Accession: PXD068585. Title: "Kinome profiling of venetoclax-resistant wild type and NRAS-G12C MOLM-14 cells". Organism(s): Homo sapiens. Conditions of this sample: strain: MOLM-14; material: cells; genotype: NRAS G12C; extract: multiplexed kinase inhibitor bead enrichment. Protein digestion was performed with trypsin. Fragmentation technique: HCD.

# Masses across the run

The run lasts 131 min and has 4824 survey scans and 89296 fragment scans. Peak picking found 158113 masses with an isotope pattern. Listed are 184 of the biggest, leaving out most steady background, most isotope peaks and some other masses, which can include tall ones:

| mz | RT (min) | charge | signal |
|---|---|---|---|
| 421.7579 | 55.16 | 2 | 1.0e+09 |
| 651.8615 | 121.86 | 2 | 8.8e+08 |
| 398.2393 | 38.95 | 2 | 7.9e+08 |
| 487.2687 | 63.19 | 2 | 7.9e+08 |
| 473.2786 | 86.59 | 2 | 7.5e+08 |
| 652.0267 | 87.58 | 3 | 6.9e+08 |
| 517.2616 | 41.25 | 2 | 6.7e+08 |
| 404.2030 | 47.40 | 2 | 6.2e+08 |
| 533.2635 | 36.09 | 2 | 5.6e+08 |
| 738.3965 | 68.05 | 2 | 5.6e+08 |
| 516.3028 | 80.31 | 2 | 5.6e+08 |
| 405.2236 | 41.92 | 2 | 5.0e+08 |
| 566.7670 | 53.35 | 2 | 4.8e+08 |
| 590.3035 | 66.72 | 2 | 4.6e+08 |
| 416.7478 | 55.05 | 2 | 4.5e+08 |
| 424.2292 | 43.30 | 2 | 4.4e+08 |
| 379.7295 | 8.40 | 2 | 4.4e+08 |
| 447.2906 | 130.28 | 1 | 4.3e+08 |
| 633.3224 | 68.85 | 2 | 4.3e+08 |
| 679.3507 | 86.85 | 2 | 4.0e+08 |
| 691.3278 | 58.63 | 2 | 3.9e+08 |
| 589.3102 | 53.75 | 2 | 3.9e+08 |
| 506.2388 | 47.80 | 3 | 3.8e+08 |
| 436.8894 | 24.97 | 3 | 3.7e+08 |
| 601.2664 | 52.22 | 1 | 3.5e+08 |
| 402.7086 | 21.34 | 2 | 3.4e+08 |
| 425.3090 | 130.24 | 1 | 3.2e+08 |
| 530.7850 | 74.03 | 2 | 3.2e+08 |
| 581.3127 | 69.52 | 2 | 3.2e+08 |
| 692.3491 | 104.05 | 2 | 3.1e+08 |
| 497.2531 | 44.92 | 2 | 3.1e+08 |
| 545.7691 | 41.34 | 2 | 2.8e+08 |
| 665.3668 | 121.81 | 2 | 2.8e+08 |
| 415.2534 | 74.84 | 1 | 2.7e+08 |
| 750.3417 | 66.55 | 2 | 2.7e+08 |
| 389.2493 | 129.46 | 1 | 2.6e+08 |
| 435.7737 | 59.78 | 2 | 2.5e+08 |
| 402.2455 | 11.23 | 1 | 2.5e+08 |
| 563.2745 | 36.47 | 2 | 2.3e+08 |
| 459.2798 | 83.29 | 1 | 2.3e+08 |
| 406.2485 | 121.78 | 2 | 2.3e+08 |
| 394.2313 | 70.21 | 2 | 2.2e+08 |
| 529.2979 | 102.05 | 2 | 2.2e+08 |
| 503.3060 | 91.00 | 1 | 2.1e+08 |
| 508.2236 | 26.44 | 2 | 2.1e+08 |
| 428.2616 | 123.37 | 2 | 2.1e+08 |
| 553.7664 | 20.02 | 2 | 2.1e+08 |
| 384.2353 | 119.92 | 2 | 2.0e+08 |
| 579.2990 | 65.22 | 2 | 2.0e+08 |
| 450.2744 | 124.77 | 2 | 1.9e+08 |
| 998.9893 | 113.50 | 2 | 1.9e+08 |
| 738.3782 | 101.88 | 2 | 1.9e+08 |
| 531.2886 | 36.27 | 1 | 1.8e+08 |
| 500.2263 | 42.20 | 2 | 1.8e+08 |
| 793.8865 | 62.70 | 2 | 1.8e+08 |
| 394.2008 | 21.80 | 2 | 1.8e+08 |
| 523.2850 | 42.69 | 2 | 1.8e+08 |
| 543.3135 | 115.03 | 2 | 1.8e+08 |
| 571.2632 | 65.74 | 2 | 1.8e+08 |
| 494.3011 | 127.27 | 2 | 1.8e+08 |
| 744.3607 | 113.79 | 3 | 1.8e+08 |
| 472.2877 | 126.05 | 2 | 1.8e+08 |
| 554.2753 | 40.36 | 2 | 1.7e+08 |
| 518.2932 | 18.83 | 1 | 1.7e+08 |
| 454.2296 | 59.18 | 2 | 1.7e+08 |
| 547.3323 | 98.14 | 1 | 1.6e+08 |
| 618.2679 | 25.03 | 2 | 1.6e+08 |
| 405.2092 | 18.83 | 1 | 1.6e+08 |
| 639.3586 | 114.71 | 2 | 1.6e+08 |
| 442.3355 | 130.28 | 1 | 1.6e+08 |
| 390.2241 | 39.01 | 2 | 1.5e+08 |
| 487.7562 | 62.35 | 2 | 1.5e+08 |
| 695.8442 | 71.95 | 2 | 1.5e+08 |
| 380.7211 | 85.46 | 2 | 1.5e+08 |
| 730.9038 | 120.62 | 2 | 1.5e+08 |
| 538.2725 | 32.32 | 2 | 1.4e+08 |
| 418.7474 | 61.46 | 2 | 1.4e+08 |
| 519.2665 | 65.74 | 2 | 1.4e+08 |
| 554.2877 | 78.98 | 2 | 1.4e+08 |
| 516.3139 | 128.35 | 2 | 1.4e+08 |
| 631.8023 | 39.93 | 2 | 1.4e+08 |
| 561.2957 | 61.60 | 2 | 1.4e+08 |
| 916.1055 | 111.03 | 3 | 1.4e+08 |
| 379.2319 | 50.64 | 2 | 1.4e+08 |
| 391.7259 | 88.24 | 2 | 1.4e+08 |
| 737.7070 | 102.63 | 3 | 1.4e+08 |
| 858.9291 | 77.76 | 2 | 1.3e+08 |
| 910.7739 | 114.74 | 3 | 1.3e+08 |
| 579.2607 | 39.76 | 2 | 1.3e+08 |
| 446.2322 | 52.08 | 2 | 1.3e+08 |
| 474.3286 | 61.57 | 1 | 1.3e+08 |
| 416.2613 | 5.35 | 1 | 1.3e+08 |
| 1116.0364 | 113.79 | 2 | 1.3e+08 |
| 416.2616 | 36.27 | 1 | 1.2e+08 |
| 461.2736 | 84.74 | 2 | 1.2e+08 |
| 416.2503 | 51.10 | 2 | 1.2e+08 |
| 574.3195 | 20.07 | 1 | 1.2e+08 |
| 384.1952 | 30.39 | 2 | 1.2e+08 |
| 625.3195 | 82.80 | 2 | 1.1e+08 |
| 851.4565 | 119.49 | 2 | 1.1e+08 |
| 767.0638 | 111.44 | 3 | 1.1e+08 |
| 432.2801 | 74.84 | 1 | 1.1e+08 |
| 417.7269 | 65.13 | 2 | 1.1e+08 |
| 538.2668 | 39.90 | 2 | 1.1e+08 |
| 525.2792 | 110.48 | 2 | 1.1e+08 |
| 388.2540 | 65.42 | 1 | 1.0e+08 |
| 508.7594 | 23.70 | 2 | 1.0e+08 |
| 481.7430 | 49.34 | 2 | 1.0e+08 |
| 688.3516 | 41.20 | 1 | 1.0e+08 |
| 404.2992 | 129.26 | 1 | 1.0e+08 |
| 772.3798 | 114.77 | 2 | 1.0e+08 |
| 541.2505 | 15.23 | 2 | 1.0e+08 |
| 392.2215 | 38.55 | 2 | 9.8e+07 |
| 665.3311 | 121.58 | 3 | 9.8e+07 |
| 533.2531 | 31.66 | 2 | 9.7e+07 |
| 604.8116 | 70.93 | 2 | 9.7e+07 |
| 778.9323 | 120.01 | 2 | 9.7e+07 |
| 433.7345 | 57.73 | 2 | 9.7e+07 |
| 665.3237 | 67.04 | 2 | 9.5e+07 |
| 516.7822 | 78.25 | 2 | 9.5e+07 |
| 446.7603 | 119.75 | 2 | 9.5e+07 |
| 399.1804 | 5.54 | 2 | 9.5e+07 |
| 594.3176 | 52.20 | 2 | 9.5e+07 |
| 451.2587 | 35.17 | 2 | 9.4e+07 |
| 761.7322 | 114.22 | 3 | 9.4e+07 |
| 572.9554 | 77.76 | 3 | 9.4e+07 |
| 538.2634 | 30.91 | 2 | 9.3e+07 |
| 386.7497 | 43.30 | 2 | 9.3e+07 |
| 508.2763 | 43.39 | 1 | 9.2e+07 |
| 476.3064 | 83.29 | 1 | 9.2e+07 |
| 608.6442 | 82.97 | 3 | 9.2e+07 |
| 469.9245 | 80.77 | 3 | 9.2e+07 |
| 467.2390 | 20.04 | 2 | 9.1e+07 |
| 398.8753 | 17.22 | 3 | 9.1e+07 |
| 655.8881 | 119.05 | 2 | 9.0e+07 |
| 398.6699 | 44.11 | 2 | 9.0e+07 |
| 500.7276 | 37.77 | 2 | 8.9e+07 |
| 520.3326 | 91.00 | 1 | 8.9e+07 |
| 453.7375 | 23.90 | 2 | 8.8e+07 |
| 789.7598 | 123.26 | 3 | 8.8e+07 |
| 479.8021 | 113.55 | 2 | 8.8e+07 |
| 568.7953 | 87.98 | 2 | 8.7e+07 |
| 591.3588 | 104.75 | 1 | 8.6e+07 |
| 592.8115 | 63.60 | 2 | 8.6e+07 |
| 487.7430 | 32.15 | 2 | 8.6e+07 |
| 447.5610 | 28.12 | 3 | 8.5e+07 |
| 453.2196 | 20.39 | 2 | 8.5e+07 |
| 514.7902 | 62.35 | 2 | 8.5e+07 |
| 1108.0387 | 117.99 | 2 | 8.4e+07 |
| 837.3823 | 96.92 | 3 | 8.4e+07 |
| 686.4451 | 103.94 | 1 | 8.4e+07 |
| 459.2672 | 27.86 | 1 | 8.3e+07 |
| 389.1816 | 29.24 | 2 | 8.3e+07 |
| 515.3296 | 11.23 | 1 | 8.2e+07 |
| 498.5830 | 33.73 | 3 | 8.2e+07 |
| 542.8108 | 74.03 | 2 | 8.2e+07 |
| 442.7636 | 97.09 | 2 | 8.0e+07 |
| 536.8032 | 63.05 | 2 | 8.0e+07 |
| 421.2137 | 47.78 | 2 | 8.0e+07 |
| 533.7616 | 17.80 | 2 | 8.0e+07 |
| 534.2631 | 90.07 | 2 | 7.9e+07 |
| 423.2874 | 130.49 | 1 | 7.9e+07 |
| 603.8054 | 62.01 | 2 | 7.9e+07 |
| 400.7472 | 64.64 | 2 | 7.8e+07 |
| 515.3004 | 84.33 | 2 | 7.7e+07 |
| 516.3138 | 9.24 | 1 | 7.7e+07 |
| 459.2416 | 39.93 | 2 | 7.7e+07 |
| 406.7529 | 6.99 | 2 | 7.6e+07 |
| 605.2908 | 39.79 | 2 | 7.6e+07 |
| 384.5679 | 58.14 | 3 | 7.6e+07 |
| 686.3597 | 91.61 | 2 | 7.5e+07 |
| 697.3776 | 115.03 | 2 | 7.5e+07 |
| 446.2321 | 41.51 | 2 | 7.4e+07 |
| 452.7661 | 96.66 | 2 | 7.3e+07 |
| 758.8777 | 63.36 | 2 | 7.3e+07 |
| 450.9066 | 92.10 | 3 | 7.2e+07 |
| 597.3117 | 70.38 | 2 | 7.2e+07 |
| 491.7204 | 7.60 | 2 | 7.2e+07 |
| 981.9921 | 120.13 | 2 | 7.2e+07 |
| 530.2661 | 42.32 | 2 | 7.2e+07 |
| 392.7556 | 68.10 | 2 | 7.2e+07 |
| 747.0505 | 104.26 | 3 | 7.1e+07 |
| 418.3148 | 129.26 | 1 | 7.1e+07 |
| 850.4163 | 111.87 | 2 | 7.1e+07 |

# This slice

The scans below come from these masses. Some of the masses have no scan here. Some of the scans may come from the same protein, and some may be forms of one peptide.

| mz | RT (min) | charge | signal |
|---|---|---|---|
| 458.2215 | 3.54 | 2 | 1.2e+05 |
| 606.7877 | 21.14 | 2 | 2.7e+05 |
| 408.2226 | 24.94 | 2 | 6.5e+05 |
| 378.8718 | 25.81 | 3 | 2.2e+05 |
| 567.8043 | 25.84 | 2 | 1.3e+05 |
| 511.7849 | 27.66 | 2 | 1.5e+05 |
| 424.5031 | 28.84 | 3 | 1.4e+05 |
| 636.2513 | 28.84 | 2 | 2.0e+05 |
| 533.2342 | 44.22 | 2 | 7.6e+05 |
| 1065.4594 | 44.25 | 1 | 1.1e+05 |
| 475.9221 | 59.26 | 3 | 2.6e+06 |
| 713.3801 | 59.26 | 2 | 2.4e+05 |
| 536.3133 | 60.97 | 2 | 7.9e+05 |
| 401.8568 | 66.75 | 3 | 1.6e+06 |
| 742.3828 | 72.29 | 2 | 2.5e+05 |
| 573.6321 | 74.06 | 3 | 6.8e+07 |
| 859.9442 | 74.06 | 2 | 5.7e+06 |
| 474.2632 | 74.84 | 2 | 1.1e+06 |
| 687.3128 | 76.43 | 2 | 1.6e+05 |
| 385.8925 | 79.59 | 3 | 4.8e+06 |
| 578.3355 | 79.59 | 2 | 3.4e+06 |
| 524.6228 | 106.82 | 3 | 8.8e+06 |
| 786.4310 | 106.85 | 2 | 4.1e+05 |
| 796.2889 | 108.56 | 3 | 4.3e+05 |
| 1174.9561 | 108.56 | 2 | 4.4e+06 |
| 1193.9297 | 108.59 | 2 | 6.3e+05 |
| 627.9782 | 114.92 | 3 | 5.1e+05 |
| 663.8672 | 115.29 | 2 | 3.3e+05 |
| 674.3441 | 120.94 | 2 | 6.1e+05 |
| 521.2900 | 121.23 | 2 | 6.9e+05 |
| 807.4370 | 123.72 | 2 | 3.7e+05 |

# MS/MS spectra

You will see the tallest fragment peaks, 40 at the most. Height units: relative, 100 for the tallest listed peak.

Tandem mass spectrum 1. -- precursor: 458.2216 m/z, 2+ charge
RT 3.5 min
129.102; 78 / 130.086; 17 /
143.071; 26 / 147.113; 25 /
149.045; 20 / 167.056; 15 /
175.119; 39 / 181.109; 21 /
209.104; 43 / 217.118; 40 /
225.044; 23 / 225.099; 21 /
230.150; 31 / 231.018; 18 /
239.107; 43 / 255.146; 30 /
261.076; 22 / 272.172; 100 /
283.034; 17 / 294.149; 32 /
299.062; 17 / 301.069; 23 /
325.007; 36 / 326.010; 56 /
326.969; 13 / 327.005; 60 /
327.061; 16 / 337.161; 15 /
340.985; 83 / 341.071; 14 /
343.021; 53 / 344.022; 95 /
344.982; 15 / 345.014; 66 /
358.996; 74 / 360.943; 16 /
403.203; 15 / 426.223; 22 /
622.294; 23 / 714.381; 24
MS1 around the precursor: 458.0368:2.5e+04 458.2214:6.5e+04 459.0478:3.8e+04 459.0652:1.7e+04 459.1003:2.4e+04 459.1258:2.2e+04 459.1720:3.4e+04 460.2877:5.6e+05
ID: HAQVADM[+15.9949]K (prob. 55%)
Protein: Myosin-9 (MYH9, P35579), if the peptide is right
Fragment matches: 129.102: y1-H2O, 130.086: y1-NH3, 147.113: y1, 181.109: a2, 209.104: b2, 230.150: y2-CH4SO, 294.149: y2, 337.161: b3, 426.223: precursor-CH4SO^2+, 622.294: b6, 714.381: y7-CH4SO

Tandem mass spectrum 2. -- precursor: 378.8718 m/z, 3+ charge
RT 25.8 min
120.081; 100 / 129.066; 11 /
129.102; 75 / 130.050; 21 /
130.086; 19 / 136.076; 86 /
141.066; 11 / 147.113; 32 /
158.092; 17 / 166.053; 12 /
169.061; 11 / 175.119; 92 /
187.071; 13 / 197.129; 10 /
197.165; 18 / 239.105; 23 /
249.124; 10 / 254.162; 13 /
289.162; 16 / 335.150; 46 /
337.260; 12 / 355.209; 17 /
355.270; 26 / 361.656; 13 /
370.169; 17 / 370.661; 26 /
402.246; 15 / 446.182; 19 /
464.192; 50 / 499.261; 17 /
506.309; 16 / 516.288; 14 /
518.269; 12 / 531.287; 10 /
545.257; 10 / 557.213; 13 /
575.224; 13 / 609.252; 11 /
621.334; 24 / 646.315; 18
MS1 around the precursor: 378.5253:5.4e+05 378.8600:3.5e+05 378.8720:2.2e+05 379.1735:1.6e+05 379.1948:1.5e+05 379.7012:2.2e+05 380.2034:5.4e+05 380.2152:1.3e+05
ID: RPTYTNLNR (prob. 99%)
Protein: Tubulin alpha-1B chain (TUBA1B, P68363) (or a close relative)
Fragment matches: 136.076: imm Y, 158.092: y1-NH3, 175.119: y1, 254.162: b2, 289.162: y2, 355.209: b3, 402.246: y3, 499.261: y4-NH3, 516.288: y4, 518.269: b4

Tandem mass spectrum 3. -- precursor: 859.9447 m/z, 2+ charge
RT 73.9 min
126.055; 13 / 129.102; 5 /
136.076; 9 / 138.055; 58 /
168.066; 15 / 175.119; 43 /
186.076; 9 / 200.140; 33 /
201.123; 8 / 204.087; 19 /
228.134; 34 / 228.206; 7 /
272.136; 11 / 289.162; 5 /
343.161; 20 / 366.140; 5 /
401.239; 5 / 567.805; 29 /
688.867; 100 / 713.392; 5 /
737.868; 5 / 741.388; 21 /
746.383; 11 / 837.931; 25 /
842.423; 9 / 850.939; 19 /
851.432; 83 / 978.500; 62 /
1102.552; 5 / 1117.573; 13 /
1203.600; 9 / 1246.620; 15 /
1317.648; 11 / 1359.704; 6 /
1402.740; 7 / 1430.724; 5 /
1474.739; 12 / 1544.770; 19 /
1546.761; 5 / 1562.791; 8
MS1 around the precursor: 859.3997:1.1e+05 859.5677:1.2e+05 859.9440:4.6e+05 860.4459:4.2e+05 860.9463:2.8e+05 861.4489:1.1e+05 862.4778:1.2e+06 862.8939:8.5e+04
Against scan 2, the neutral mass is about 584.28 Da heavier. Shared peaks include that scan's y1 and y2. Moved by the same mass: that scan's b4 to 1102.552 (b9 here).
ID: NLDIERPTYTNLNR (prob. 99%)
Protein: Tubulin alpha-1B chain (TUBA1B, P68363) (or a close relative)
Fragment matches: 136.076: imm Y, 175.119: y1, 200.140: a2, 228.134: b2, 272.136: y2-NH3, 289.162: y2, 343.161: b3, 567.805: y9^2+, 688.867: y11^2+, 713.392: a6, 737.868: y12-NH3^2+, 741.388: b6, 746.383: y12^2+, 850.939: precursor-H2O^2+, 851.432: precursor-NH3^2+, 978.500: y8, 1102.552: b9, 1117.573: y9-NH3, 1203.600: b10, 1246.620: y10-NH3, 1317.648: b11, 1359.704: y11-NH3, 1402.740: a12, 1430.724: b12, 1474.739: y12-NH3, 1544.770: b13

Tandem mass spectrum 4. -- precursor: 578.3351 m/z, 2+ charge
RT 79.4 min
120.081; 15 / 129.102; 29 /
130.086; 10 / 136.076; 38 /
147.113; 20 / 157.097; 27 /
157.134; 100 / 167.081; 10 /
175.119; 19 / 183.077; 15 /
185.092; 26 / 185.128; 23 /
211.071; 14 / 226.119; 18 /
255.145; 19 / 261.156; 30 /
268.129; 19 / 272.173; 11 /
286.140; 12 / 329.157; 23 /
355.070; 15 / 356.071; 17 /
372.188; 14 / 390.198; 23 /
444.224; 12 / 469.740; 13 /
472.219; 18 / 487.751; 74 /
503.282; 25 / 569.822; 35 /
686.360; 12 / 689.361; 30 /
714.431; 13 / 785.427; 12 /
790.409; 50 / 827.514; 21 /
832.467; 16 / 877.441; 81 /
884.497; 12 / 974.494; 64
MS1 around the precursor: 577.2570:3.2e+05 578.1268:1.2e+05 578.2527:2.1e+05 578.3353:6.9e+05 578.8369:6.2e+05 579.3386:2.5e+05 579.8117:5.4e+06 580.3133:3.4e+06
ID: RGDLPFVVPR (prob. 99%)
Protein: Myosin-9 (MYH9, P35579)
Fragment matches: 120.081: imm F, 175.119: y1, 255.145: y2-NH3, 272.173: y2, 329.157: b3, 569.822: precursor-NH3^2+, 686.360: b6, 714.431: y6, 785.427: b7, 827.514: y7, 884.497: b8

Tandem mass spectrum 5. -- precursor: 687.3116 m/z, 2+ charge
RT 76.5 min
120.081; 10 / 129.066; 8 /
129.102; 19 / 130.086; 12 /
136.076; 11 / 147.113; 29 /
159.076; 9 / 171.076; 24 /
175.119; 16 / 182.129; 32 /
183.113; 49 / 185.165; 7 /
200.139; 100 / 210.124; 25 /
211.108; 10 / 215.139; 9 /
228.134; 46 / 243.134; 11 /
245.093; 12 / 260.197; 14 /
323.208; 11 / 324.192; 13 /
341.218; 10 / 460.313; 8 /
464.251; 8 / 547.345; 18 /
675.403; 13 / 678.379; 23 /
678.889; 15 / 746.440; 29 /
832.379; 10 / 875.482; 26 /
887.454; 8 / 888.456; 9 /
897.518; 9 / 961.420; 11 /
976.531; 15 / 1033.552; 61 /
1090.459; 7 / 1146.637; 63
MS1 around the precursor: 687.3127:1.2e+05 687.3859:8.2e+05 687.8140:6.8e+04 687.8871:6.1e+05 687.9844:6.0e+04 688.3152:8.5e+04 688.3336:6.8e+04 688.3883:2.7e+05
ID: [+42.0106]-QLEEAEEEAQR (prob. 40%)
Protein: Myosin-9 (MYH9, P35579), if the peptide is right
Fragment matches: 171.076: b1, 175.119: y1, 832.379: y7, 961.420: y8, 1090.459: y9

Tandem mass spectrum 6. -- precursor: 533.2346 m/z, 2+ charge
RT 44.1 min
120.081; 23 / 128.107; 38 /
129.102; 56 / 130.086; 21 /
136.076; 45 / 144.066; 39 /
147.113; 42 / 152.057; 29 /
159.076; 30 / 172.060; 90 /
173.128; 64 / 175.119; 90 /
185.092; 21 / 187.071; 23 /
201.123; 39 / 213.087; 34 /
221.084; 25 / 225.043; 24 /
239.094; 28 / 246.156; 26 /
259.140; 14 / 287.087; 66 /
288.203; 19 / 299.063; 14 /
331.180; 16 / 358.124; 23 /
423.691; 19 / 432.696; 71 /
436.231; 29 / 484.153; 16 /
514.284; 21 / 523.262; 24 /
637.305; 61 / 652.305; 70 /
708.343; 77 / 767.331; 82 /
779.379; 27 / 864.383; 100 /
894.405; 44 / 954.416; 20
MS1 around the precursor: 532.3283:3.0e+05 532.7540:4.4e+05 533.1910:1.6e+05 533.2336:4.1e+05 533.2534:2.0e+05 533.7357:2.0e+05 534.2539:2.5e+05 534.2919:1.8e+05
ID: [+42.0106]-EDAANNYAR (prob. 90%)
Protein: Tubulin alpha-1B chain (TUBA1B, P68363) (or a close relative)
Fragment matches: 136.076: imm Y, 144.066: a1, 172.060: b1, 175.119: y1, 246.156: y2, 287.087: b2, 358.124: b3, 523.262: y4, 637.305: y5, 708.343: y6, 779.379: y7, 894.405: y8

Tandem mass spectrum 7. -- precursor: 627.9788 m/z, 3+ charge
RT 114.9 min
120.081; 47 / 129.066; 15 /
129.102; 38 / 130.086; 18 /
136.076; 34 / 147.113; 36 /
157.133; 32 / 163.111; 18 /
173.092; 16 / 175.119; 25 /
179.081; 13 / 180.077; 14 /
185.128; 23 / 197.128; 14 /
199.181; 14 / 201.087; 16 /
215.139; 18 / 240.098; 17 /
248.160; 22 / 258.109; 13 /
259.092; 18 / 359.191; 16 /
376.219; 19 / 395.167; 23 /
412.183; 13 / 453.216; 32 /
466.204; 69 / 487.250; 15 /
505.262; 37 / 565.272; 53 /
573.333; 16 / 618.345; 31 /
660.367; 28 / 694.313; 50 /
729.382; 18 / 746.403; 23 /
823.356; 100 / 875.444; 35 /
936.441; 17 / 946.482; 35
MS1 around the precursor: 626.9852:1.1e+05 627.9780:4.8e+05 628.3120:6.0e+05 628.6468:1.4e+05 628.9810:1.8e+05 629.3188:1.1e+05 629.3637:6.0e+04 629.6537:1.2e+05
ID: [+42.0106]-HSQAVEELAEQLEQTK (prob. 85%)
Protein: Myosin-9 (MYH9, P35579)
Fragment matches: 129.102: y1-H2O, 130.086: y1-NH3, 147.113: y1, 157.133: int LA-CO, 173.092: int AE-CO, 180.077: b1, 185.128: int LA, 201.087: int AE, 240.098: int EQ-H2O, 248.160: y2, 258.109: int EQ, 259.092: int EE, 359.191: y3-NH3, 376.219: y3, 395.167: b3, 412.183: b7^2+, 466.204: b4, 487.250: y4-H2O, 505.262: y4, 565.272: b5, 618.345: y5, 694.313: b6, 729.382: y6-NH3, 746.403: y6, 823.356: b7, 875.444: y7, 936.441: b8, 946.482: y8

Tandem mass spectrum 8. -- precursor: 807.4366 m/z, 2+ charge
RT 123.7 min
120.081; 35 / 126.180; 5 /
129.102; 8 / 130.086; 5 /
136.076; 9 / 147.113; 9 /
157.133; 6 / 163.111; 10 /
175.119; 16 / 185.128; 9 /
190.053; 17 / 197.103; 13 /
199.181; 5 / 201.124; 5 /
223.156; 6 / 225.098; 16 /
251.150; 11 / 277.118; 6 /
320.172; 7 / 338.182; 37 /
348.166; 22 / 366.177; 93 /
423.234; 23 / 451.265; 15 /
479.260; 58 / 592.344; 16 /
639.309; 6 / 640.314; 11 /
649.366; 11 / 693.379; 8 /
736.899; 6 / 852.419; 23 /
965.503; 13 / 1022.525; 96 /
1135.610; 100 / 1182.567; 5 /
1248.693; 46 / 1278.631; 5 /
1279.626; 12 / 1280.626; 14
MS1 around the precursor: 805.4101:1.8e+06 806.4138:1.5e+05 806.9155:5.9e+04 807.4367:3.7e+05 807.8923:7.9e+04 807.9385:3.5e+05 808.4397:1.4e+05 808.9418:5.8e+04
ID: [+42.0106]-VSHLLGINVTDFTR (prob. 85%)
Protein: Myosin-9 (MYH9, P35579)
Fragment matches: 120.081: imm F, 175.119: y1, 197.103: int SH-CO, 201.124: a2, 223.156: int HL-CO, 225.098: int SH, 251.150: int HL, 338.182: a3, 348.166: b3-H2O, 366.177: b3, 423.234: y3, 451.265: a4, 479.260: b4, 592.344: b5, 639.309: y5, 649.366: b6, 693.379: y12^2+, 736.899: y13^2+, 852.419: y7, 965.503: y8, 1022.525: y9, 1135.610: y10, 1248.693: y11

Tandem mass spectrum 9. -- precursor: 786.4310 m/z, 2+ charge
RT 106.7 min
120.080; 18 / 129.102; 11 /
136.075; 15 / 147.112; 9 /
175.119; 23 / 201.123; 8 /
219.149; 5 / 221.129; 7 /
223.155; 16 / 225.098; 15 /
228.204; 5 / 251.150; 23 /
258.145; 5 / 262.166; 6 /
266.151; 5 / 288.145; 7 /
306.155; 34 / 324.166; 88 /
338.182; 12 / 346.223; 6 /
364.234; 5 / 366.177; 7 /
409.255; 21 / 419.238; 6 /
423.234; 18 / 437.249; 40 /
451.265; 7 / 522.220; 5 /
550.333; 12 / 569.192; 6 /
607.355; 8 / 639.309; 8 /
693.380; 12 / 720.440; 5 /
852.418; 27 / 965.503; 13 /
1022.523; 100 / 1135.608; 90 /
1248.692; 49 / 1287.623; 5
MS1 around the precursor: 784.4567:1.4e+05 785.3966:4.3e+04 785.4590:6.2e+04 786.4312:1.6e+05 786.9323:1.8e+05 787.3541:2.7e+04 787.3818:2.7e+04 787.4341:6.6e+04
Compared with scan 8, the neutral mass is about 42.01 Da lighter. Recurring here: scan 8's y3, y5, y7, y8, y9, y10, y11 and y12^2+. Shifted by that mass: scan 8's b3 to 324.166, b4 to 437.249, b5 to 550.333, b6 to 607.355.
ID: VSHLLGINVTDFTR (prob. 99%)
Protein: Myosin-9 (MYH9, P35579)
Fragment matches: 120.080: imm F, 175.119: y1, 201.123: int VT, 223.155: int HL-CO, 225.098: int SH, 251.150: int HL, 306.155: b3-H2O, 324.166: b3, 338.182: int SHL, 364.234: int HLL, 409.255: a4, 419.238: b4-H2O, 423.234: y3, 437.249: b4, 451.265: int SHLL, 550.333: b5, 607.355: b6, 639.309: y5, 693.380: y12^2+, 720.440: b7, 852.418: y7, 965.503: y8, 1022.523: y9, 1135.608: y10, 1248.692: y11

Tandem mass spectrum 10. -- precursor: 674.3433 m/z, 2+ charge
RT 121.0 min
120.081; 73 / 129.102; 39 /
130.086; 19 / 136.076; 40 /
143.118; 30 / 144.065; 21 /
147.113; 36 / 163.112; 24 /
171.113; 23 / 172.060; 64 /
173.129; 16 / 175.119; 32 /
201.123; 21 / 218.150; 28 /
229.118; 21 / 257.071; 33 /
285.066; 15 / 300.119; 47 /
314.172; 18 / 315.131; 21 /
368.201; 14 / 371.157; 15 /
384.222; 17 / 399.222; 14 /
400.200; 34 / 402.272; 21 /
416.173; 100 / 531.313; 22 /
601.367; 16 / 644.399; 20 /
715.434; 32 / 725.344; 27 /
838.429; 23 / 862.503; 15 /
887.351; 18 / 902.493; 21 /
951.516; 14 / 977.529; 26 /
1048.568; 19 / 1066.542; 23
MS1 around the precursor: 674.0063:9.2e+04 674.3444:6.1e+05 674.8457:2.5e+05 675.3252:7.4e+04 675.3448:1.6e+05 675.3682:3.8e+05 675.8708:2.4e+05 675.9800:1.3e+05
ID: [+42.0106]-EQADFAIEALAK (prob. 75%); or [+42.0106]-EQADFALEALAK (prob. 15%)
Protein: Myosin-9 (MYH9, P35579) (or a close relative)
Fragment matches (best match): 120.081: imm F, 129.102: y1-H2O, 130.086: y1-NH3, 144.065: a1, 147.113: y1, 172.060: b1, 201.123: y2-NH3, 218.150: y2, 300.119: b2, 314.172: int AIE, 315.131: int QAD, 371.157: b3, 402.272: y4, 531.313: y5, 644.399: y6, 715.434: y7, 862.503: y8, 977.529: y9, 1048.568: y10

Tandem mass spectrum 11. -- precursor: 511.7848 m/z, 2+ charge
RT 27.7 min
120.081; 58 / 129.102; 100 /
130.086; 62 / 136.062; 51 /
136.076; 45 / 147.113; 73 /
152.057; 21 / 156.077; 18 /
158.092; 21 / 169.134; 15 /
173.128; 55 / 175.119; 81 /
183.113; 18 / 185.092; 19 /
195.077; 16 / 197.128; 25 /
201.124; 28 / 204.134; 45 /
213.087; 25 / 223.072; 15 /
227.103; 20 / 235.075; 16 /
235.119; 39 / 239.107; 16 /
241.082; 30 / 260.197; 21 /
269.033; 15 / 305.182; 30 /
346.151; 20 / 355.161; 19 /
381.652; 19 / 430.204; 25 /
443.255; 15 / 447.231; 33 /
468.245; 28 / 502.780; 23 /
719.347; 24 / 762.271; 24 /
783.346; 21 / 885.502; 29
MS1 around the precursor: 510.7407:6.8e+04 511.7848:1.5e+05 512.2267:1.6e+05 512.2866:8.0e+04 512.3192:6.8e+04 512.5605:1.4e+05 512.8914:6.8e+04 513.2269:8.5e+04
ID: HPEQLITGK (prob. 99%)
Protein: Tubulin alpha-1B chain (TUBA1B, P68363) (or a close relative)
Fragment matches: 129.102: y1-H2O, 130.086: y1-NH3, 147.113: y1, 201.124: y4-NH3^2+, 204.134: y2, 235.119: b2, 305.182: y3, 346.151: b3-H2O, 355.161: int PEQ, 443.255: y8^2+, 468.245: int PEQL, 502.780: precursor-H2O^2+, 885.502: y8

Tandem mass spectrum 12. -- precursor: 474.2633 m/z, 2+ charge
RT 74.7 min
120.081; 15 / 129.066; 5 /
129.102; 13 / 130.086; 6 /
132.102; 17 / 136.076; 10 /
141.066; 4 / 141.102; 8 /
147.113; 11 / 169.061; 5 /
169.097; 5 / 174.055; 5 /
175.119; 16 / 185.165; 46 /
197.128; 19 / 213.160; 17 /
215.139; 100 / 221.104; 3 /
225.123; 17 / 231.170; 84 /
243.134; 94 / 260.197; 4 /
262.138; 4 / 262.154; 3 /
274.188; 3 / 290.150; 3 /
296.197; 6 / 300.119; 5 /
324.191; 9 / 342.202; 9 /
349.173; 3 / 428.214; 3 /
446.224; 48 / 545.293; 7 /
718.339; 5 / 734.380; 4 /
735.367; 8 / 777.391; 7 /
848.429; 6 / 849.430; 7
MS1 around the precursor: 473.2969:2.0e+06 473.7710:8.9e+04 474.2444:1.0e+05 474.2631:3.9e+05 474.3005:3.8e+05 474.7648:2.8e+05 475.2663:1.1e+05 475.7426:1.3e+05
ID: LVW[+3.9949]VPSDK (prob. 90%)
Protein: Myosin-9 (MYH9, P35579)
Fragment matches: 129.102: y1-H2O, 130.086: y1-NH3, 147.113: y1, 185.165: a2, 213.160: b2, 262.138: y2, 300.119: int PSD, 349.173: y3, 428.214: y4-H2O, 446.224: y4, 545.293: y5, 718.339: y6-NH3, 735.367: y6

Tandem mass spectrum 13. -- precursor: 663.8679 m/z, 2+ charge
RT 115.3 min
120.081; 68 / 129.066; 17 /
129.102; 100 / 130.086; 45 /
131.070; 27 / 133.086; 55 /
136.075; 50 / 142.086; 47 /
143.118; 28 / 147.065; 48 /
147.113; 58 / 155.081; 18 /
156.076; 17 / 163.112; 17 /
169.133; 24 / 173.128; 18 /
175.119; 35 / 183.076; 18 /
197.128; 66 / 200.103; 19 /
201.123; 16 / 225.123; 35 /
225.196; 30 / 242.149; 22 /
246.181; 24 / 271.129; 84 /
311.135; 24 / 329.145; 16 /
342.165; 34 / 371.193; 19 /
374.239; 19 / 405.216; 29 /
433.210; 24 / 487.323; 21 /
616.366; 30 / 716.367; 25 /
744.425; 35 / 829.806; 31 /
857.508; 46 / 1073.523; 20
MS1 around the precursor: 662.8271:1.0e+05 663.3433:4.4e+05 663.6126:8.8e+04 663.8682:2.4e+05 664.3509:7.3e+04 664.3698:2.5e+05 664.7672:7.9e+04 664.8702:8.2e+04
ID: [+42.0106]-VEAQLQELQVK (prob. 85%)
Protein: Myosin-9 (MYH9, P35579)
Fragment matches: 129.102: y1-H2O, 130.086: y1-NH3, 142.086: b1, 147.113: y1, 246.181: y2, 271.129: b2, 311.135: int EAQ-H2O, 329.145: int EAQ, 342.165: b3, 371.193: int LQE, 374.239: y3, 487.323: y4, 616.366: y5, 744.425: y6, 857.508: y7

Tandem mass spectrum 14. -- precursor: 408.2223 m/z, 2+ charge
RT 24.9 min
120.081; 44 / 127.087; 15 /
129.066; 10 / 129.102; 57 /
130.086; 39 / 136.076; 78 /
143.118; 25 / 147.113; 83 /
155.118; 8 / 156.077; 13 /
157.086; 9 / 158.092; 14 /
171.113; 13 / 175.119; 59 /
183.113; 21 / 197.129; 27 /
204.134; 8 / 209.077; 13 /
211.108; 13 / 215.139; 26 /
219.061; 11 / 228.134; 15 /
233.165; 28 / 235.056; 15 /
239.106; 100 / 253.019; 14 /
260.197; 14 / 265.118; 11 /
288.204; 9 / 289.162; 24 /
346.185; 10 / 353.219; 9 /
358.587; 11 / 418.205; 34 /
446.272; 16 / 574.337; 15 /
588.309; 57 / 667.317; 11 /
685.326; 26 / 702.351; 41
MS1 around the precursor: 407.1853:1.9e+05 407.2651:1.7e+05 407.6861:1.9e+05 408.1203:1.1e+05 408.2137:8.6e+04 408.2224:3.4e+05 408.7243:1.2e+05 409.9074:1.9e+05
ID: LNGLENR (prob. 99%)
Protein: Filamin-B (FLNB, O75369)
Fragment matches: 158.092: y1-NH3, 175.119: y1, 211.108: b2-NH3, 228.134: b2, 289.162: y2, 418.205: y3, 588.309: y5, 685.326: y6-NH3, 702.351: y6

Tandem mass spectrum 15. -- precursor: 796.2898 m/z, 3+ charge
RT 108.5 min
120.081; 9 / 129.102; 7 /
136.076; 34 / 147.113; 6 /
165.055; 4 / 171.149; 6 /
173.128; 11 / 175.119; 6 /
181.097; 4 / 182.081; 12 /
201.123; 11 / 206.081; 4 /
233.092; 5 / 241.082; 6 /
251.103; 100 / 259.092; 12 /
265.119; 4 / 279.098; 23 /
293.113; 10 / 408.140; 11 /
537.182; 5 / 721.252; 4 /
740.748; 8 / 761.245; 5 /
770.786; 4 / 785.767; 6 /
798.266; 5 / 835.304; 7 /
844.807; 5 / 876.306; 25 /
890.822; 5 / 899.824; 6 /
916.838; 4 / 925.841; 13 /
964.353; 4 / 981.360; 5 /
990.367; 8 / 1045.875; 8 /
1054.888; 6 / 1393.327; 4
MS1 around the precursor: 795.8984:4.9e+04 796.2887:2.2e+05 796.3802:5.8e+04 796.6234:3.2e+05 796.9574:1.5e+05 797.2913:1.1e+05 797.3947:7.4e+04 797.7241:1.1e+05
ID: DYEEVGVDSVEGEGEEEGEEY with a calcium ion in place of two protons (+37.947 Da) (unlocalised) (prob. 40%)
Protein: Tubulin alpha-1B chain (TUBA1B, P68363) (or a close relative), if the peptide is right
Fragment matches: 136.076: imm Y, 182.081: y1, 241.082: int EE-H2O, 251.103: a2, 259.092: int EE, 279.098: b2, 293.113: y2-H2O, 408.140: b3, 537.182: b4

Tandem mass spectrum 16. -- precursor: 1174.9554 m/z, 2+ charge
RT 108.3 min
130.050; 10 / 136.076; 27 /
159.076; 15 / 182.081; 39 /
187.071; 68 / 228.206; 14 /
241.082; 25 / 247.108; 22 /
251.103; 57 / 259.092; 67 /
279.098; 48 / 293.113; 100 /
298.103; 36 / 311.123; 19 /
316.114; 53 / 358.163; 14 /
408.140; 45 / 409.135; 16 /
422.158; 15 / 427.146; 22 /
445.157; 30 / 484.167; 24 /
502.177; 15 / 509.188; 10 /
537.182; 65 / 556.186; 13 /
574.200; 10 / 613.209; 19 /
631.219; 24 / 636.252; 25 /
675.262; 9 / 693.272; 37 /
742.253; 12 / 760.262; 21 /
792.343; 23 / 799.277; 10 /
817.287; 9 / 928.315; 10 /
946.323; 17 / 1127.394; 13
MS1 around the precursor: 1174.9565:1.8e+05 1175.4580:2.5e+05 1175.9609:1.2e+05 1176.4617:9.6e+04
ID: DYEEVGVDSVEGEGEEEGEEY (prob. 90%)
Protein: Tubulin alpha-1B chain (TUBA1B, P68363) (or a close relative)
Fragment matches: 136.076: imm Y, 159.076: int EG-CO, 182.081: y1, 187.071: int EG, 241.082: int EE-H2O, 251.103: a2, 259.092: int EE, 279.098: b2, 293.113: y2-H2O, 298.103: int EGE-H2O, 311.123: y2, 316.114: int EGE, 358.163: int EEV, 408.140: b3, 422.158: y3-H2O, 445.157: int EGEE, 509.188: a4, 537.182: b4, 636.252: b5, 675.262: b6-H2O, 693.272: b6, 792.343: b7, 1127.394: y10

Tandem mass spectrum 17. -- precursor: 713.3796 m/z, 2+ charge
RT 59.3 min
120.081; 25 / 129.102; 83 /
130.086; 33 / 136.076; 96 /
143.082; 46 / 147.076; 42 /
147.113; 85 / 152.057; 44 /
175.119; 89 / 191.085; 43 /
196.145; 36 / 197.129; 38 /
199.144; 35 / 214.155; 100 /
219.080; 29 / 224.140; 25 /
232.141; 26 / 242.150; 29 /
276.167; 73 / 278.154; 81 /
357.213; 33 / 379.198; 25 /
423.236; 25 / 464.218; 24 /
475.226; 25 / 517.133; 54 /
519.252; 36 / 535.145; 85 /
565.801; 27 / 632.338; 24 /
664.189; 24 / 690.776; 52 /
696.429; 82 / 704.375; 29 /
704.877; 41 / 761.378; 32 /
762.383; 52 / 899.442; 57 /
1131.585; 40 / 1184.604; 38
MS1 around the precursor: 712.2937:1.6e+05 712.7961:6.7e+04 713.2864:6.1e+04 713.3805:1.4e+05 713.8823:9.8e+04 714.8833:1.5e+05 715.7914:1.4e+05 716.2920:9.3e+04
ID: QIATLHAQVADMK (prob. 99%)
Protein: Myosin-9 (MYH9, P35579)
Fragment matches: 129.102: y1-H2O, 130.086: y1-NH3, 147.113: y1, 214.155: a2, 224.140: b2-H2O, 242.150: b2, 278.154: y2, 423.236: b8-H2O^2+, 464.218: y4, 565.801: b11-H2O^2+, 704.375: precursor-H2O^2+, 704.877: precursor-H2O^2+ iso1, 762.383: y7, 899.442: y8, 1131.585: b11-NH3, 1184.604: y11

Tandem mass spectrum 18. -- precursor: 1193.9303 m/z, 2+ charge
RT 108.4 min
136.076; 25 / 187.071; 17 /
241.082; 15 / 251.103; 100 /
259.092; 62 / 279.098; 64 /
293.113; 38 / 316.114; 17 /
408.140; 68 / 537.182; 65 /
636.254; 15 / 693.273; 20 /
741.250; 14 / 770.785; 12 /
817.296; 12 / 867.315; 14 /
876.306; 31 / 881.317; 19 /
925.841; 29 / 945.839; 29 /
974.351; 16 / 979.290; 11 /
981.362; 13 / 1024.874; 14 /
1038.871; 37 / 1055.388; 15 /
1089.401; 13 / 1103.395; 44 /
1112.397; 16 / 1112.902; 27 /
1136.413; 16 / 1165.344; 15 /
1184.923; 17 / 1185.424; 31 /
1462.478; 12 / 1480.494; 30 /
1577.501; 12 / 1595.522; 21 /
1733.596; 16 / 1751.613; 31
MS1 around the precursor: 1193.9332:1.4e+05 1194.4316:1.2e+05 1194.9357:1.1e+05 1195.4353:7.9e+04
ID: no peptide assigned

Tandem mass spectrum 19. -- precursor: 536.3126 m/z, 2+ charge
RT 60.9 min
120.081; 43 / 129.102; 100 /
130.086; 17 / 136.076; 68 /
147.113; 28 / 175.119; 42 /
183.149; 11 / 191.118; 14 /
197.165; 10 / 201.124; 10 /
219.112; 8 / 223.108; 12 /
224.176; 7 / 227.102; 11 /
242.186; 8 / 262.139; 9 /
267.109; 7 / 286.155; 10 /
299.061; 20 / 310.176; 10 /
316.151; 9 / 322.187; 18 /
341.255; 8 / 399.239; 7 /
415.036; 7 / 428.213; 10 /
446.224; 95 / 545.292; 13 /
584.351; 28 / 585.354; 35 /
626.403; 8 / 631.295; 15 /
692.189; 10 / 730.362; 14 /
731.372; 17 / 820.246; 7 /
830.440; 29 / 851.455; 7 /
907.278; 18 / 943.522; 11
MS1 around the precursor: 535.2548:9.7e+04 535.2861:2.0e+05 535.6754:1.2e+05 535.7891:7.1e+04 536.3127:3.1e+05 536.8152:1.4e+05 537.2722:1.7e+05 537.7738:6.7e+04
Against scan 12, this peptide measures about 124.10 Da heavier. The peaks in common include scan 12's y1, y2, y4 and y5.
ID: KLVWVPSDK (prob. 99%)
Protein: Myosin-9 (MYH9, P35579)
Fragment matches: 129.102: y1-H2O, 130.086: y1-NH3, 147.113: y1, 224.176: b2-H2O, 242.186: b2, 262.139: y2, 341.255: b3, 399.239: int LVW, 428.213: y4-H2O, 446.224: y4, 545.292: y5, 626.403: b5, 731.372: y6, 830.440: y7, 943.522: y8

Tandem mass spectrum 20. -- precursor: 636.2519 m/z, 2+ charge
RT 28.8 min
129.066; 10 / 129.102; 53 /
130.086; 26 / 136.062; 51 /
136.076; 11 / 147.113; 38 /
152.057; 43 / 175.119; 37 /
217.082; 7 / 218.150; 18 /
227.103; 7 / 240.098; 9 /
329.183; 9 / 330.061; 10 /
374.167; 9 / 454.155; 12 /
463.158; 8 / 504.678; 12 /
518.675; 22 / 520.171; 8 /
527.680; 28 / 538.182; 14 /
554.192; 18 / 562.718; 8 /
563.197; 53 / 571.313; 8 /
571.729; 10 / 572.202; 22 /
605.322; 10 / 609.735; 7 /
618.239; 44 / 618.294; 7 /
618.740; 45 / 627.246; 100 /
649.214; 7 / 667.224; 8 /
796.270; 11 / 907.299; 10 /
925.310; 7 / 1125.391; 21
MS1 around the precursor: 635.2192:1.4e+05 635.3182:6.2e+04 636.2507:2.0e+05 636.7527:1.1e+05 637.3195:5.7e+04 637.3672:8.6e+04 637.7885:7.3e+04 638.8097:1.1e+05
ID: EQLEEEEEAK plus a calcium ion in place of two protons (+37.947 Da), site not determined (prob. 90%)
Protein: Myosin-9 (MYH9, P35579)
Fragment matches: 129.102: y1-H2O, 130.086: y1-NH3, 147.113: y1, 218.150: y2, 240.098: b2-H2O, 329.183: y3-H2O, 520.171: b4-H2O, 538.182: b4, 571.729: y9^2+, 627.246: precursor-H2O^2+, 649.214: b5-H2O, 667.224: b5, 796.270: b6, 907.299: b7-H2O, 925.310: b7, 1125.391: b9

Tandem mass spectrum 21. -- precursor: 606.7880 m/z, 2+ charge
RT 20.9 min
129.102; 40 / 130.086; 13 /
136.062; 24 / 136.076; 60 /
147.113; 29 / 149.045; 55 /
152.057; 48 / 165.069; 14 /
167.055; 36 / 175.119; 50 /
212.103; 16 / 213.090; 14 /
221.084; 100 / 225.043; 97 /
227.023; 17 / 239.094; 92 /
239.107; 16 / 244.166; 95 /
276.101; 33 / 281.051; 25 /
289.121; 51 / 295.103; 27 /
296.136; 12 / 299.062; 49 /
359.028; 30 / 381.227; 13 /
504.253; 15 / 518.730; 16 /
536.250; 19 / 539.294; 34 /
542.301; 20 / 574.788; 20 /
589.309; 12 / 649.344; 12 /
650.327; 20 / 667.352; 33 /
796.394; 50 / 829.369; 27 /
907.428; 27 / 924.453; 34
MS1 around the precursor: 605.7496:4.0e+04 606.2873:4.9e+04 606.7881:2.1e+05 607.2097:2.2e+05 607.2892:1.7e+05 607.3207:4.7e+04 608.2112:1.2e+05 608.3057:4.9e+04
ID: [+42.0106]-VM[+15.9949]QEQGTHPK (prob. 85%)
Protein: Myosin-9 (MYH9, P35579)
Fragment matches: 129.102: y1-H2O, 130.086: y1-NH3, 147.113: y1, 244.166: y2, 289.121: b2, 296.136: int GTH, 381.227: y3, 536.250: y9^2+, 539.294: y5, 574.788: precursor-CH4SO^2+, 649.344: y6-H2O, 650.327: y6-NH3, 667.352: y6, 796.394: y7, 907.428: y8-NH3, 924.453: y8

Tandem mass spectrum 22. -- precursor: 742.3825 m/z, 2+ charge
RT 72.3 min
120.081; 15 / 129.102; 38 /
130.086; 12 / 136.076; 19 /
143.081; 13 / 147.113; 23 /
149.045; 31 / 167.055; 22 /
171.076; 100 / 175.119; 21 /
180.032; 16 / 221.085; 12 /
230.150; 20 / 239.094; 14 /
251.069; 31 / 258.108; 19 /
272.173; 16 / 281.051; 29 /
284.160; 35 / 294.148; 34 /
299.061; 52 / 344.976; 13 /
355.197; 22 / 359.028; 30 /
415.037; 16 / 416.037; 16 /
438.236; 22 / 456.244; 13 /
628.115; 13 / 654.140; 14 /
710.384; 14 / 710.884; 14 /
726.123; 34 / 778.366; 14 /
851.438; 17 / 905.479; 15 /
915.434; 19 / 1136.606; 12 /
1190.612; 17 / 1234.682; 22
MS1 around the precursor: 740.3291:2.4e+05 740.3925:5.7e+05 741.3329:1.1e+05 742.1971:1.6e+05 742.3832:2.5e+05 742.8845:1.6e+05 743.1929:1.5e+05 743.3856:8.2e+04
ID: [+42.0106]-QIATLHAQVADM[+15.9949]K (prob. 90%)
Protein: Myosin-9 (MYH9, P35579)
Fragment matches: 129.102: y1-H2O, 130.086: y1-NH3, 143.081: a1, 147.113: y1, 171.076: b1, 230.150: y2-CH4SO, 284.160: b2, 294.148: y2, 355.197: b3, 438.236: b4-H2O, 456.244: b4, 710.384: precursor-CH4SO^2+, 710.884: precursor-CH4SO^2+ iso1, 851.438: y8-CH4SO, 905.479: b8, 915.434: y8, 1136.606: y11-CH4SO, 1190.612: b11

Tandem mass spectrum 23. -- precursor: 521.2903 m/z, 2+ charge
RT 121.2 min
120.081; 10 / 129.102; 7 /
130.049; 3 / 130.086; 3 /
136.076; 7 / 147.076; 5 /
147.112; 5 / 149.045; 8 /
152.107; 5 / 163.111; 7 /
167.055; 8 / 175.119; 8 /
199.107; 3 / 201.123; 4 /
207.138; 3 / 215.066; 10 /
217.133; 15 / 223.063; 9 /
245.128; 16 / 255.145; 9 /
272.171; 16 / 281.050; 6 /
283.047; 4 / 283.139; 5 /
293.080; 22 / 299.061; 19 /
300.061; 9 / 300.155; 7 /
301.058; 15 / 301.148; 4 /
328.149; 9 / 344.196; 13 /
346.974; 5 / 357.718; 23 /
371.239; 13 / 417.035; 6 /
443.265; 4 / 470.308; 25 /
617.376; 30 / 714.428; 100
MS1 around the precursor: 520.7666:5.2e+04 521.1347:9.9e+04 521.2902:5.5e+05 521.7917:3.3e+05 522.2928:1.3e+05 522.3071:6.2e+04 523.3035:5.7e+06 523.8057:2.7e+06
Compared with scan 4, this peptide measures about 114.09 Da lighter. Recurring here: scan 4's y1, y2 and y6. Shifted by that mass: scan 4's b3 to 215.066 (b2 here).
ID: [+42.0106]-GDLPFVVPR (prob. 85%)
Protein: Myosin-9 (MYH9, P35579)
Fragment matches: 120.081: imm F, 175.119: y1, 215.066: b2, 217.133: int PF-CO, 245.128: int PF, 255.145: y2-NH3, 272.171: y2, 300.155: a3, 328.149: b3, 344.196: int PFV, 357.718: y6^2+, 371.239: y3, 443.265: int PFVV, 470.308: y4, 617.376: y5, 714.428: y6

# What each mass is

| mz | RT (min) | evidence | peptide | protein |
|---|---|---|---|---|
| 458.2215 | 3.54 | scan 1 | HAQVADM[+15.9949]K (uncertain) | MYH9, if the peptide is right |
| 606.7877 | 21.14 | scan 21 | [+42.0106]-VM[+15.9949]QEQGTHPK | MYH9 |
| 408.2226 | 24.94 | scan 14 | LNGLENR | FLNB |
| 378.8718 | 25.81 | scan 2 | RPTYTNLNR | TUBA1B (or a close relative) |
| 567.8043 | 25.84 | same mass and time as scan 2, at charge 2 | RPTYTNLNR | TUBA1B (or a close relative) |
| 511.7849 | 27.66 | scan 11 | HPEQLITGK | TUBA1B (or a close relative) |
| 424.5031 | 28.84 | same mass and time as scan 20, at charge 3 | EQLEEEEEAK + a calcium ion in place of two protons (+37.947 Da) (site open) | MYH9 |
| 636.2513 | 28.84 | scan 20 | EQLEEEEEAK and a calcium ion in place of two protons (+37.947 Da), position not fixed by the fragments | MYH9 |
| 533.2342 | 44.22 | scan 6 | [+42.0106]-EDAANNYAR | TUBA1B (or a close relative) |
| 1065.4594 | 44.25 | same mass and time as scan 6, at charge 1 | [+42.0106]-EDAANNYAR | TUBA1B (or a close relative) |
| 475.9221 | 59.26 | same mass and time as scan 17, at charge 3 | QIATLHAQVADMK | MYH9 |
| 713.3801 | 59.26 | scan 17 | QIATLHAQVADMK | MYH9 |
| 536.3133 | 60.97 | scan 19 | KLVWVPSDK | MYH9 |
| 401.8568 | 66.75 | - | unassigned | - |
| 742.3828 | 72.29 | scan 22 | [+42.0106]-QIATLHAQVADM[+15.9949]K | MYH9 |
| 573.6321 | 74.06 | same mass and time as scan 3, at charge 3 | NLDIERPTYTNLNR | TUBA1B (or a close relative) |
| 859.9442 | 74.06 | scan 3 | NLDIERPTYTNLNR | TUBA1B (or a close relative) |
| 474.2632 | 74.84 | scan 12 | LVW[+3.9949]VPSDK | MYH9 |
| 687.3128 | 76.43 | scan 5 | [+42.0106]-QLEEAEEEAQR (only a guess) | MYH9, if the peptide is right |
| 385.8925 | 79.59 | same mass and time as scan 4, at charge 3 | RGDLPFVVPR | MYH9 |
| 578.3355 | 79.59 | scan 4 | RGDLPFVVPR | MYH9 |
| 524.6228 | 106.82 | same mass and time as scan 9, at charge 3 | VSHLLGINVTDFTR | MYH9 |
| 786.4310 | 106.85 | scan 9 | VSHLLGINVTDFTR | MYH9 |
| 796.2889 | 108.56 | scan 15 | DYEEVGVDSVEGEGEEEGEEY and a calcium ion in place of two protons (+37.947 Da), position not fixed by the fragments (only a guess) | TUBA1B (or a close relative), if the peptide is right |
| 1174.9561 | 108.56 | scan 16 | DYEEVGVDSVEGEGEEEGEEY | TUBA1B (or a close relative) |
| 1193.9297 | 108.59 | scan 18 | unassigned | - |
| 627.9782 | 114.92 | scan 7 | [+42.0106]-HSQAVEELAEQLEQTK | MYH9 |
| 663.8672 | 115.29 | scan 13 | [+42.0106]-VEAQLQELQVK | MYH9 |
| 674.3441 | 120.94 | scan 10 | [+42.0106]-EQADFAIEALAK (I or L uncertain) | MYH9 (or a close relative) |
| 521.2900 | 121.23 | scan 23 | [+42.0106]-GDLPFVVPR | MYH9 |
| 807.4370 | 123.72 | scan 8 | [+42.0106]-VSHLLGINVTDFTR | MYH9 |

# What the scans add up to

- Scans 2, 3, 6, 11 and 16: 5 peptides of Tubulin alpha-1B chain (TUBA1B, P68363). These scans cover residues 88-105, 216-229 and 431-451 of its 451 residues. Each could also come from a close relative. Scan 15 may belong here too.
- Scans 4, 7, 8, 9, 10, 12, 13, 17, 19, 20, 21, 22 and 23: 11 peptides of Myosin-9 (MYH9, P35579). These scans cover residues 30-38, 374-387, 408-419, 546-555, 1194-1209, 1250-1260, 1343-1352, 1358-1370 and 1923-1932 of its 1960 residues. 1 of the peptides could also come from a close relative. Scans 1 and 5 may belong here too.